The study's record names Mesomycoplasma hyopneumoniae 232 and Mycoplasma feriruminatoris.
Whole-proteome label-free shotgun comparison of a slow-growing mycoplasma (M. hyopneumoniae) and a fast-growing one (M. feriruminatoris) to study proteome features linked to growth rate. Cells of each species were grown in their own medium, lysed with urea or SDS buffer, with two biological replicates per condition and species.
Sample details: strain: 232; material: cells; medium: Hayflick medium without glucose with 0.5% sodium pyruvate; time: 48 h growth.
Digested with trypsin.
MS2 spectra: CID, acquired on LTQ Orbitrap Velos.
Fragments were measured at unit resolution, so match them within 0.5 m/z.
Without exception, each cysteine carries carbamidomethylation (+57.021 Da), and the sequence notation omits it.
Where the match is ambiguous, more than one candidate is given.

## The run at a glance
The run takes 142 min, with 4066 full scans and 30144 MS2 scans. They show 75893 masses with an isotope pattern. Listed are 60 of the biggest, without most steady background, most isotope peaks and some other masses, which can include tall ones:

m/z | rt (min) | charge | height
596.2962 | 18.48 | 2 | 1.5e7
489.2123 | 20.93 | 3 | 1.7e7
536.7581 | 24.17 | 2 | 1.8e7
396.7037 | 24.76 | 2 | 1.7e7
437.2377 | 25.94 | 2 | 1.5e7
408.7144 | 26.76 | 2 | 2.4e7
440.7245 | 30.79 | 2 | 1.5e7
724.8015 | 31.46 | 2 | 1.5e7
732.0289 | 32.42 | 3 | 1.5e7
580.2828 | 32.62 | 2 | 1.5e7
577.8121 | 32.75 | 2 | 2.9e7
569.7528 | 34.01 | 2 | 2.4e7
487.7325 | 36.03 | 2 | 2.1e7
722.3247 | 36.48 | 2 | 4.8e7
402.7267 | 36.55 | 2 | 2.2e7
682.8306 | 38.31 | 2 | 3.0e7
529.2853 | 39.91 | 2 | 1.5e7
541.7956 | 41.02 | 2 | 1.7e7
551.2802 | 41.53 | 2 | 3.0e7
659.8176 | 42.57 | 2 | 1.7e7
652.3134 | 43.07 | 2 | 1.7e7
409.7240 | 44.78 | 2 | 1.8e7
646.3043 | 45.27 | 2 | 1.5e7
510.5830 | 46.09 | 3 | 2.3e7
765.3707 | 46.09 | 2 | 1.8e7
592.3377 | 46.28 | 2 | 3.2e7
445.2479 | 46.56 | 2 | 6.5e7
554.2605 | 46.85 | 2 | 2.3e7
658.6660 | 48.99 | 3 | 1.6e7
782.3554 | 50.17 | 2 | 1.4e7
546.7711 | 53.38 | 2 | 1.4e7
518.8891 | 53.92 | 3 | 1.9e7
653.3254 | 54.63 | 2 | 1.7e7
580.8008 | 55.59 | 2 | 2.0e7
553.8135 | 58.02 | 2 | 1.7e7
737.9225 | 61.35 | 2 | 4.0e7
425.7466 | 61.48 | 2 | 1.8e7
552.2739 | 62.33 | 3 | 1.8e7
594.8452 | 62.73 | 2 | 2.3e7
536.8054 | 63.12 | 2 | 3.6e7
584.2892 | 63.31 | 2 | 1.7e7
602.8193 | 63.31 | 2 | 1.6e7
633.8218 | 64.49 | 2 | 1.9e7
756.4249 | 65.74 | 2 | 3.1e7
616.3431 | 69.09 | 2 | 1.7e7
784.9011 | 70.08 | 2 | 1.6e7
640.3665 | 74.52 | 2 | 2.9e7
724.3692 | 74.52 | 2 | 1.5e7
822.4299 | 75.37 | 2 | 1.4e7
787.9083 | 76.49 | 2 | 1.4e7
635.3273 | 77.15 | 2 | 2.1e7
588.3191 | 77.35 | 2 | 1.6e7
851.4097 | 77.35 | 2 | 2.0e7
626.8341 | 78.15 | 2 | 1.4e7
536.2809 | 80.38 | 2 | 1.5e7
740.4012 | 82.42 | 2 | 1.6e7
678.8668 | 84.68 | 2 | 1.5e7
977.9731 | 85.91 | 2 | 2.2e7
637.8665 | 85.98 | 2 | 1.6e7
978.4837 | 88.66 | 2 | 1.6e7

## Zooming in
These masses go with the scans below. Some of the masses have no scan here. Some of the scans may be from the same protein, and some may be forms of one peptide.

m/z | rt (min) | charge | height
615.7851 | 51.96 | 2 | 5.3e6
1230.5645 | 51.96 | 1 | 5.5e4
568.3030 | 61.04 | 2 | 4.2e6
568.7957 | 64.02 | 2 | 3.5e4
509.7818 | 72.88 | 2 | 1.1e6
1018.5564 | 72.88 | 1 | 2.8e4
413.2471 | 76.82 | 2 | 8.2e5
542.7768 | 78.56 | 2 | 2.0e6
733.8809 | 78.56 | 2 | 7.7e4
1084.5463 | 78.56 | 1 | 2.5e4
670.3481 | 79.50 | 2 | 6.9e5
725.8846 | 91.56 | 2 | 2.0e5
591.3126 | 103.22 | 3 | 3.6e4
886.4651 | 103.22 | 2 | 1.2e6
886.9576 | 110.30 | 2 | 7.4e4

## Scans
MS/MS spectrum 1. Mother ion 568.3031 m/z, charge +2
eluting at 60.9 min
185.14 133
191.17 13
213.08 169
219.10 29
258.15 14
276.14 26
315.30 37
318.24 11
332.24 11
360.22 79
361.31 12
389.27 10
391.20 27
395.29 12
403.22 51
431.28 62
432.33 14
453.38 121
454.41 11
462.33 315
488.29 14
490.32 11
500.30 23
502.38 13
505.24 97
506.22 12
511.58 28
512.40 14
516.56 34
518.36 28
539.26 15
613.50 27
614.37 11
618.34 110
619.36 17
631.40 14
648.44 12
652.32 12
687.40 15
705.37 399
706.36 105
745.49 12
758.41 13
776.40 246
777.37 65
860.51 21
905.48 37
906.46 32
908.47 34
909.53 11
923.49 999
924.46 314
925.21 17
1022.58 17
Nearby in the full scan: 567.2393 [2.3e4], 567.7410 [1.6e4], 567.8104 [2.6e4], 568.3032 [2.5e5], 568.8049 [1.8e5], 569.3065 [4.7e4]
Identified fragments: 276.14 = y(2) +EK, 391.20 = y(3) +D, 505.24 = y(4) +N, 618.34 = y(5) +I, 705.37 = y(6) +S, 776.40 = y(7) +A, 923.49 = y(8) +F, 462.33 = y(8)^2, 213.08 = b(2) +LV, 360.22 = b(3) +F, 431.28 = b(4) +A, 518.36 = b(5) +S, 631.40 = b(6) +I, 860.51 = b(8) +ND, 905.48 = y(8)-18, 453.38 = y(8)-18^2, 500.30 = b(5)-18, 613.50 = b(6)-18, 185.14 = a(2), 403.22 = a(4), 361.31 = b(3) isotope, 432.33 = b(4) isotope, 506.22 = y(4) isotope, 614.37 = b(6)-18 isotope, 619.36 = y(5) isotope, 706.36 = y(6) isotope, 777.37 = y(7) isotope, 924.46 = y(8) isotope
Shortlist:
1) LVFASINDEK [very strong, 99%]
Source protein: Lppt protein (mhp384, Q600S0, Mesomycoplasma hyopneumoniae)

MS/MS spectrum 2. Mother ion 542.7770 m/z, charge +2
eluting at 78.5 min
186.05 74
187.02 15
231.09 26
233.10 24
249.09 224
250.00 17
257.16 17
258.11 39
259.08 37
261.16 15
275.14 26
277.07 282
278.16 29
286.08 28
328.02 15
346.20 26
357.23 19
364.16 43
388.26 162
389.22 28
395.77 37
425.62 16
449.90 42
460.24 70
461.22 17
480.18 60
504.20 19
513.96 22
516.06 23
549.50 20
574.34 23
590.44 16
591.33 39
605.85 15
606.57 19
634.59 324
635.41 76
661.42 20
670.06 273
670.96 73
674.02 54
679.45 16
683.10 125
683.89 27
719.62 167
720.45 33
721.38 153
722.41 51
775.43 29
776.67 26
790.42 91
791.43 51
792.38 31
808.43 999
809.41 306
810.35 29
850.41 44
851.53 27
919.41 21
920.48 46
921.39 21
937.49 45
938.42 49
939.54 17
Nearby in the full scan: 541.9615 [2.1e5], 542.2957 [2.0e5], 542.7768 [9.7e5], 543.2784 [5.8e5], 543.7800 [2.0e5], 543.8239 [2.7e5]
Identified fragments: 275.14 = y(2) +QK, 388.26 = y(3) +I, 721.38 = y(5) +WF, 808.43 = y(6) +S, 937.49 = y(7) +E, 277.07 = b(2) +FE, 364.16 = b(3) +S, 810.35 = b(6) +WFI, 938.42 = b(7) +Q, 258.11 = y(2)-17, 790.42 = y(6)-18, 919.41 = y(7)-18, 346.20 = b(3)-18, 249.09 = a(2), 389.22 = y(3) isotope, 722.41 = y(5) isotope, 809.41 = y(6) isotope, 939.54 = b(7) isotope
Shortlist:
1) FESWFIQK [very strong, 99%]
Source protein: Lppt protein (mhp384, Q600S0, Mesomycoplasma hyopneumoniae)

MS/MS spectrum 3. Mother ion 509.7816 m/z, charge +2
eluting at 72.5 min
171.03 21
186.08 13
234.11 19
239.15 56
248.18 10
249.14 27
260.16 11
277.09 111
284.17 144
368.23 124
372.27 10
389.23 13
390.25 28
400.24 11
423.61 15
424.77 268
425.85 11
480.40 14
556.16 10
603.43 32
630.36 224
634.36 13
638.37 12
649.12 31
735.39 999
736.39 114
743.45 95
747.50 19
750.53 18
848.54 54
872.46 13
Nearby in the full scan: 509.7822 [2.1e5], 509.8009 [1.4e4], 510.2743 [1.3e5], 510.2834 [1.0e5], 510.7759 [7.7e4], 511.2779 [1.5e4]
Identified fragments: 248.18 = y(2) +TK, 735.39 = y(6), 368.23 = y(6)^2, 848.54 = y(7) +I, 424.77 = y(7)^2, 171.03 = b(2) +GL, 284.17 = b(3) +I, 872.46 = b(8), 743.45 = a(7), 736.39 = y(6) isotope
Shortlist:
1) GLIPNFETK [very strong, 99%]
Source protein: Lppt protein (mhp384, Q600S0, Mesomycoplasma hyopneumoniae)

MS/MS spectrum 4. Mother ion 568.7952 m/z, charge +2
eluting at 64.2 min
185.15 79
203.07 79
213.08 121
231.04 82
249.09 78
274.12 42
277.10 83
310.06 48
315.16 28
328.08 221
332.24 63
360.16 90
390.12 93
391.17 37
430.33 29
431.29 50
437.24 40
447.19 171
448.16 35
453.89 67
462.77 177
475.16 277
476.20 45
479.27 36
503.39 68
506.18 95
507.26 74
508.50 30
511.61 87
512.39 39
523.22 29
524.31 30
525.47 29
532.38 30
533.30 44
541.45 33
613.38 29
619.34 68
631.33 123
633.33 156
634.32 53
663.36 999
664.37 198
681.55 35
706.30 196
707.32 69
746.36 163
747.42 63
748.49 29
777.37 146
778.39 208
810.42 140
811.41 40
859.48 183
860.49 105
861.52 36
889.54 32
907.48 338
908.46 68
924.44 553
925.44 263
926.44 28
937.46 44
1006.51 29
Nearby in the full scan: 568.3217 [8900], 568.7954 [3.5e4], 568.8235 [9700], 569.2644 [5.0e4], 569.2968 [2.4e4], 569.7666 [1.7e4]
Against scan 1, the neutral mass is about 0.98 Da heavier. Shared peaks include scan 1's b(2), b(3), b(4), b(6), y(3) and y(8)^2.
Identified fragments: 391.17 = y(3) +DEK, 506.18 = y(4) +N[Deamidated], 619.34 = y(5) +I, 706.30 = y(6) +S, 777.37 = y(7) +A, 924.44 = y(8) +F, 462.77 = y(8)^2, 213.08 = b(2) +LV, 360.16 = b(3) +F, 431.29 = b(4) +A, 631.33 = b(6) +SI, 746.36 = b(7) +N[Deamidated], 1006.51 = y(9)-17, 613.38 = b(6)-18, 185.15 = a(2), 332.24 = a(3), 707.32 = y(6) isotope, 747.42 = b(7) isotope, 925.44 = y(8) isotope
Shortlist:
1) LVFASIN[Deamidated]DEK [very strong, 98%]
Source protein: Lppt protein (mhp384, Q600S0, Mesomycoplasma hyopneumoniae)

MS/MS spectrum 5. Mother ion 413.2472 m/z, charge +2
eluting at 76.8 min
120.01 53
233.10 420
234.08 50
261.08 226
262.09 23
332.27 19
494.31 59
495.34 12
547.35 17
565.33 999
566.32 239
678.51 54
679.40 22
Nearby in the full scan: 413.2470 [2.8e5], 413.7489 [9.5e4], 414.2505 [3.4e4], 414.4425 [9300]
Identified fragments: 494.31 = y(4), 565.33 = y(5) +A, 678.51 = y(6) +L, 261.08 = b(2) +FL, 332.27 = b(3) +A, 566.32 = b(5) +SF, 679.40 = b(6) +L, 547.35 = y(5)-18, 233.10 = a(2), 495.34 = y(4) isotope
Shortlist:
1) FLASFLK [very strong, 99%]
Source protein: Lppt protein (mhp384, Q600S0, Mesomycoplasma hyopneumoniae)

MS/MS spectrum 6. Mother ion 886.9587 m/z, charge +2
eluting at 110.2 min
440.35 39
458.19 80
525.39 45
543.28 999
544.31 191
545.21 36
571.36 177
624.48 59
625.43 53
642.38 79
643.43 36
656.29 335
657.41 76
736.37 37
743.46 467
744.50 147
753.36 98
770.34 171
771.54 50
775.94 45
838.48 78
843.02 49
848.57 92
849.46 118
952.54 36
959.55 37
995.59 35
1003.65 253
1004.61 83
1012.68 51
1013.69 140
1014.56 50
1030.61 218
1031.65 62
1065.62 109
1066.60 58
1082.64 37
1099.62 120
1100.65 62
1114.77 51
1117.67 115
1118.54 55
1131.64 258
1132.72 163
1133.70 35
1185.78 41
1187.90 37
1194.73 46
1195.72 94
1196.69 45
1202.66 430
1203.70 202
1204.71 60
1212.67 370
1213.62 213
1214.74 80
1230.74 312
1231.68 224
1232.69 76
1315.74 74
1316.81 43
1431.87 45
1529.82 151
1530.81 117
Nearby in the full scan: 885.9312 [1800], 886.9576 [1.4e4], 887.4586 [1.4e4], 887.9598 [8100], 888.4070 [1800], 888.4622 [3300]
Identified fragments: 543.28 = y(5), 656.29 = y(6) +L, 743.46 = y(7) +S, 1003.65 = y(9) +LF, 1131.64 = y(10) +Q, 1202.66 = y(11) +A, 1315.74 = y(12) +I, 458.19 = b(4), 571.36 = b(5) +I, 642.38 = b(6) +A, 770.34 = b(7) +Q, 1030.61 = b(9) +LF, 1117.67 = b(10) +S, 1230.74 = b(11) +L, 1529.82 = b(14) +PSD, 525.39 = y(5)-18, 1185.78 = y(11)-17, 440.35 = b(4)-18, 624.48 = b(6)-18, 753.36 = b(7)-17, 1012.68 = b(9)-18, 1099.62 = b(10)-18, 1212.67 = b(11)-18, 544.31 = y(5) isotope, 643.43 = b(6) isotope, 657.41 = y(6) isotope, 744.50 = y(7) isotope, 771.54 = b(7) isotope, 1004.61 = y(9) isotope, 1031.65 = b(9) isotope, 1118.54 = b(10) isotope, 1132.72 = y(10) isotope, 1203.70 = y(11) isotope, 1213.62 = b(11)-18 isotope, 1231.68 = b(11) isotope, 1316.81 = y(12) isotope, 1530.81 = b(14) isotope
Shortlist:
1) NN[Deamidated]LDIAQLFSLPSDPK [weak, 50%]
2) N[Deamidated]NLDIAQLFSLPSDPK [weak, 45%]
The doubt is over which residue is modified.
Source protein: Lppt protein (mhp384, Q600S0, Mesomycoplasma hyopneumoniae)

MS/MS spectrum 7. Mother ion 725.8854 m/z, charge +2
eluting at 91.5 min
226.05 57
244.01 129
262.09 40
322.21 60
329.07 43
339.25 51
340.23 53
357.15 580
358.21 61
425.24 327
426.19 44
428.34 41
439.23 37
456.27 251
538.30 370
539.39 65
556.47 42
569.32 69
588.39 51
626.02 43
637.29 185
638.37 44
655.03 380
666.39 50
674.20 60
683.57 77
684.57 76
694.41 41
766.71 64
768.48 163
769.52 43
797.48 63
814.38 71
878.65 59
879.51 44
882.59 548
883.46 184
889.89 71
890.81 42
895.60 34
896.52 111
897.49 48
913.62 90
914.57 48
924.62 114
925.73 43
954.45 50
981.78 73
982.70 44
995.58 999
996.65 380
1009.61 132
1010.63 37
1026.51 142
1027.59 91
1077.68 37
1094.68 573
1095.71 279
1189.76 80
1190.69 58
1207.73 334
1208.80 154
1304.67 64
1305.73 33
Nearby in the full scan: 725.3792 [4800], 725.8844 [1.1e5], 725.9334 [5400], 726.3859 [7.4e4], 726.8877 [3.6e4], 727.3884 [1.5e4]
Identified fragments: 262.09 = y(2) +DK, 425.24 = y(3) +Y, 538.30 = y(4) +L, 637.29 = y(5) +V, 768.48 = y(6) +M, 882.59 = y(7) +N, 995.58 = y(8) +L, 1094.68 = y(9) +V, 1207.73 = y(10) +L, 244.01 = b(2) +NE, 357.15 = b(3) +L, 456.27 = b(4) +V, 569.32 = b(5) +L, 683.57 = b(6) +N, 814.38 = b(7) +M, 913.62 = b(8) +V, 1026.51 = b(9) +L, 1189.76 = b(10) +Y, 1304.67 = b(11) +D, 1077.68 = y(9)-17, 226.05 = b(2)-18, 339.25 = b(3)-18, 340.23 = b(3)-17, 439.23 = b(4)-17, 666.39 = b(6)-17, 797.48 = b(7)-17, 895.60 = b(8)-18, 896.52 = b(8)-17, 1009.61 = b(9)-17, 428.34 = a(4), 358.21 = b(3) isotope, 426.19 = y(3) isotope, 539.39 = y(4) isotope, 638.37 = y(5) isotope, 769.52 = y(6) isotope, 883.46 = y(7) isotope, 897.49 = b(8)-17 isotope, 914.57 = b(8) isotope, 996.65 = y(8) isotope, 1010.63 = b(9)-17 isotope, 1027.59 = b(9) isotope, 1095.71 = y(9) isotope, 1208.80 = y(10) isotope, 1305.73 = b(11) isotope
Shortlist:
1) NELVLNMVLYDK [very strong, 99%]
Source protein: Lppt protein (mhp384, Q600S0, Mesomycoplasma hyopneumoniae)

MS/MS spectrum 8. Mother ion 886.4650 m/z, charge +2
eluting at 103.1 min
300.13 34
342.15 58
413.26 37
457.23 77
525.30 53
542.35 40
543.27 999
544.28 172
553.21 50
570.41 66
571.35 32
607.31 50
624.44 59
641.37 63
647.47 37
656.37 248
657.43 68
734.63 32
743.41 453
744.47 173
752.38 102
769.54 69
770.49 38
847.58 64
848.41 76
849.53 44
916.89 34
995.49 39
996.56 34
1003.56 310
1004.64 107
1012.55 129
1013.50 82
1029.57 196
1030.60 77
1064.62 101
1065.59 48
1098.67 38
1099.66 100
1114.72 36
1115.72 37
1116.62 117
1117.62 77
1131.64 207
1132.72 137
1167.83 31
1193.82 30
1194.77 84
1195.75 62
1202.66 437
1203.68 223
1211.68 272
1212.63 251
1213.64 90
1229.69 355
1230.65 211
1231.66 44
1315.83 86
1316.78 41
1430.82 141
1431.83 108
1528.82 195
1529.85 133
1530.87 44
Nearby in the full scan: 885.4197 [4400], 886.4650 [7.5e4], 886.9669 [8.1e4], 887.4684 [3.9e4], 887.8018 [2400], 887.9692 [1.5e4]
Identified fragments: 543.27 = y(5), 656.37 = y(6) +L, 743.41 = y(7) +S, 1003.56 = y(9) +LF, 1131.64 = y(10) +Q, 1202.66 = y(11) +A, 1315.83 = y(12) +I, 1430.82 = y(13) +D, 457.23 = b(4), 570.41 = b(5) +I, 641.37 = b(6) +A, 769.54 = b(7) +Q, 1029.57 = b(9) +LF, 1116.62 = b(10) +S, 1229.69 = b(11) +L, 1528.82 = b(14) +PSD, 525.30 = y(5)-18, 553.21 = b(5)-17, 624.44 = b(6)-17, 752.38 = b(7)-17, 1012.55 = b(9)-17, 1098.67 = b(10)-18, 1099.66 = b(10)-17, 1211.68 = b(11)-18, 542.35 = a(5), 544.28 = y(5) isotope, 571.35 = b(5) isotope, 657.43 = y(6) isotope, 744.47 = y(7) isotope, 770.49 = b(7) isotope, 1004.64 = y(9) isotope, 1013.50 = b(9)-17 isotope, 1030.60 = b(9) isotope, 1117.62 = b(10) isotope, 1132.72 = y(10) isotope, 1203.68 = y(11) isotope, 1230.65 = b(11) isotope, 1316.78 = y(12) isotope, 1431.83 = y(13) isotope, 1529.85 = b(14) isotope
Shortlist:
1) NNLDIAQLFSLPSDPK [very strong, 99%]
Source protein: Lppt protein (mhp384, Q600S0, Mesomycoplasma hyopneumoniae)

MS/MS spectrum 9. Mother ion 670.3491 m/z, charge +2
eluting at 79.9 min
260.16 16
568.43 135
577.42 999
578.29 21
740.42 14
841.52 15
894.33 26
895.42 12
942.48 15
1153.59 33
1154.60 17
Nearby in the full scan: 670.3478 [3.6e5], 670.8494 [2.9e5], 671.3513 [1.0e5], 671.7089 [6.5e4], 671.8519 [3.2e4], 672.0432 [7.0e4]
Identified fragments: 260.16 = y(2) +IK, 740.42 = y(6), 942.48 = y(8) +TT, 1153.59 = y(10) +PN, 577.42 = y(10)^2, 894.33 = b(8), 568.43 = y(10)-18^2, 895.42 = b(8) isotope, 1154.60 = y(10) isotope
Shortlist:
1) SVPNTTFFADIK [very strong, 98%]
Source protein: Lppt protein (mhp384, Q600S0, Mesomycoplasma hyopneumoniae)

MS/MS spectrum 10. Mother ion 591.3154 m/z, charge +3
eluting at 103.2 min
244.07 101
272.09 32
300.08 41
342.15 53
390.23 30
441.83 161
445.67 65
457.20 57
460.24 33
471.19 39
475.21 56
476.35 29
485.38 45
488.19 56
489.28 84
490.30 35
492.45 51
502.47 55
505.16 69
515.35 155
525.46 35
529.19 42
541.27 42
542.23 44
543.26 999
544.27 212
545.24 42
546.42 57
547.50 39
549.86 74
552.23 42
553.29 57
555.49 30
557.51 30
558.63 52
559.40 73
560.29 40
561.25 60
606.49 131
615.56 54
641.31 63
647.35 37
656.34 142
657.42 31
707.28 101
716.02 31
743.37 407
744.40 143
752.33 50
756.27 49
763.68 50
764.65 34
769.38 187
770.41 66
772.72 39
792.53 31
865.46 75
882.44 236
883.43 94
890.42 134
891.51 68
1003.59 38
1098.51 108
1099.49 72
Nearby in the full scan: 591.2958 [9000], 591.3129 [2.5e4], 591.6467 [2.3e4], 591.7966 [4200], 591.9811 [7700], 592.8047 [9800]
The same neutral mass as scan 8, in a different charge state and at about the same time. The peaks in common include that scan's b(4), b(6), b(7), y(5), y(6), y(7) and y(9).
Identified fragments: 244.07 = y(2) +PK, 543.26 = y(5) +PSD, 656.34 = y(6) +L, 743.37 = y(7) +S, 890.42 = y(8) +F, 445.67 = y(8)^2, 1003.59 = y(9) +L, 716.02 = y(13)^2, 457.20 = b(4), 641.31 = b(6) +IA, 769.38 = b(7) +Q, 882.44 = b(8) +L, 441.83 = b(8)^2, 515.35 = b(9)^2 +F, 552.23 = b(5)-18, 752.33 = b(7)-17, 865.46 = b(8)-17, 1098.51 = b(10)-18, 606.49 = b(11)-18^2, 544.27 = y(5) isotope, 657.42 = y(6) isotope, 744.40 = y(7) isotope, 770.41 = b(7) isotope, 883.43 = b(8) isotope, 891.51 = y(8) isotope
Shortlist:
1) NNLDIAQLFSLPSDPK [very strong, 99%]
Source protein: Lppt protein (mhp384, Q600S0, Mesomycoplasma hyopneumoniae)

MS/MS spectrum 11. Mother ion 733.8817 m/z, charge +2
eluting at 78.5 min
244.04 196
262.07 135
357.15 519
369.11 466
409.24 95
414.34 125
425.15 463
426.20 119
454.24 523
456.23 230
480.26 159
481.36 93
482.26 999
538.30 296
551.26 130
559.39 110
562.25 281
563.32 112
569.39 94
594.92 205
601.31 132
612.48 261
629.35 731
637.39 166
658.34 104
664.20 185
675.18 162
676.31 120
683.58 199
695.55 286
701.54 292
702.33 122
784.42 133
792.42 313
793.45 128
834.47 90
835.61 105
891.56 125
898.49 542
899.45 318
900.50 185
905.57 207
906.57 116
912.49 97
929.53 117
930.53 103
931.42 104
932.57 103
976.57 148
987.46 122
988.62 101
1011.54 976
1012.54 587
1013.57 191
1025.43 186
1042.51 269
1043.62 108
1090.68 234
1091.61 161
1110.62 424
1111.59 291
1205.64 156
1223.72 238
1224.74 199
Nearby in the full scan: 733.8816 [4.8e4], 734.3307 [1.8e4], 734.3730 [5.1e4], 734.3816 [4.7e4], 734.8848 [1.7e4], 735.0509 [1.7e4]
Relative to scan 7, this peptide measures about 15.99 Da heavier. Shared peaks include scan 7's b(2), b(3), b(4), b(5), y(2), y(3), y(4) and y(5). Moved by the same mass: that scan's b(8) to 929.53, b(9) to 1042.51, b(10) to 1205.64, y(6) to 784.42, y(7) to 898.49.
Identified fragments: 262.07 = y(2) +DK, 425.15 = y(3) +Y, 538.30 = y(4) +L, 637.39 = y(5) +V, 784.42 = y(6) +M[Oxidation], 898.49 = y(7) +N, 1011.54 = y(8) +L, 1110.62 = y(9) +V, 1223.72 = y(10) +L, 612.48 = y(10)^2, 244.04 = b(2) +NE, 357.15 = b(3) +L, 456.23 = b(4) +V, 569.39 = b(5) +L, 929.53 = b(8) +NM[Oxidation]V, 1042.51 = b(9) +L, 1205.64 = b(10) +Y, 551.26 = b(5)-18, 912.49 = b(8)-17, 426.20 = y(3) isotope, 899.45 = y(7) isotope, 1012.54 = y(8) isotope, 1043.62 = b(9) isotope, 1111.59 = y(9) isotope, 1224.74 = y(10) isotope
Shortlist:
1) NELVLNM[Oxidation]VLYDK [very strong, 99%]
Source protein: Lppt protein (mhp384, Q600S0, Mesomycoplasma hyopneumoniae)

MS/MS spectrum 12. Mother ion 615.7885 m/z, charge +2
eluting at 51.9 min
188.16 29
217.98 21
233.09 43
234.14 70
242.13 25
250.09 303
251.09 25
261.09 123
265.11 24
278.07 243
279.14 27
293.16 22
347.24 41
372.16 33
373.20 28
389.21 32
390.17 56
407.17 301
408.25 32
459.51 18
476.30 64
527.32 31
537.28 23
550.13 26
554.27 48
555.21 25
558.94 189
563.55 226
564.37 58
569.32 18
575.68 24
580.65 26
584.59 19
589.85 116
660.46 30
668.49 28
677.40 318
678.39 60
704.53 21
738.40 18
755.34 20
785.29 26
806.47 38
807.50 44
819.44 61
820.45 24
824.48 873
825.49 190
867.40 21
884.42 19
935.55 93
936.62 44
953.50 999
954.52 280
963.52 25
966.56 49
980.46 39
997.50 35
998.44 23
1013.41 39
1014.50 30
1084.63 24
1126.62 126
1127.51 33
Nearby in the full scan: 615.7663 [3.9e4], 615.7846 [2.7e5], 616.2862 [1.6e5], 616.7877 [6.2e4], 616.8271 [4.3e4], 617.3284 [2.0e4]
Identified fragments: 234.14 = y(2) +SK, 347.24 = y(3) +I, 476.30 = y(4) +E, 677.40 = y(6) +NS, 824.48 = y(7) +F, 953.50 = y(8) +E, 558.94 = y(9)^2 +Y, 278.07 = b(2) +NY, 407.17 = b(3) +E, 554.27 = b(4) +F, 755.34 = b(6) +NS, 884.42 = b(7) +E, 997.50 = b(8) +I, 1084.63 = b(9) +S, 806.47 = y(7)-18, 807.50 = y(7)-17, 935.55 = y(8)-18, 261.09 = b(2)-17, 389.21 = b(3)-18, 390.17 = b(3)-17, 537.28 = b(4)-17, 738.40 = b(6)-17, 867.40 = b(7)-17, 980.46 = b(8)-17, 250.09 = a(2), 408.25 = b(3) isotope, 678.39 = y(6) isotope, 825.49 = y(7) isotope, 936.62 = y(8)-18 isotope, 954.52 = y(8) isotope, 998.44 = b(8) isotope
Shortlist:
1) NYEFNSEISK [very strong, 99%]
Source protein: Lppt protein (mhp384, Q600S0, Mesomycoplasma hyopneumoniae)

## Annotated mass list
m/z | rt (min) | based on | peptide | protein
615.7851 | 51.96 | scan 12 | NYEFNSEISK | mhp384
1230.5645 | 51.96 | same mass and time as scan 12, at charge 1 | NYEFNSEISK | mhp384
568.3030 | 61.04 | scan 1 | LVFASINDEK | mhp384
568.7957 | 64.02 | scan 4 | LVFASIN[Deamidated]DEK | mhp384
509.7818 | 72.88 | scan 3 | GLIPNFETK | mhp384
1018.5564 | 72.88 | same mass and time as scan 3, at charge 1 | GLIPNFETK | mhp384
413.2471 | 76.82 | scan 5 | FLASFLK | mhp384
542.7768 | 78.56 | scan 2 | FESWFIQK | mhp384
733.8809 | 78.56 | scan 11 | NELVLNM[Oxidation]VLYDK | mhp384
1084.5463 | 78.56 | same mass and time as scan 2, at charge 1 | FESWFIQK | mhp384
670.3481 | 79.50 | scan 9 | SVPNTTFFADIK | mhp384
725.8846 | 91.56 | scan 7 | NELVLNMVLYDK | mhp384
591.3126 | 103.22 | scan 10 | NNLDIAQLFSLPSDPK | mhp384
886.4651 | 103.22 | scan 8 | NNLDIAQLFSLPSDPK | mhp384
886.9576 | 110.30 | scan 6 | NN[Deamidated]LDIAQLFSLPSDPK (site uncertain) | mhp384

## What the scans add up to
- Scans 1, 2, 3, 4, 5, 6, 7, 8, 9, 10, 11 and 12: 8 peptides of Lppt protein (mhp384, Q600S0, Mesomycoplasma hyopneumoniae). These scans cover residues 253-274, 300-316, 321-336 and 343-371 of its 957 residues.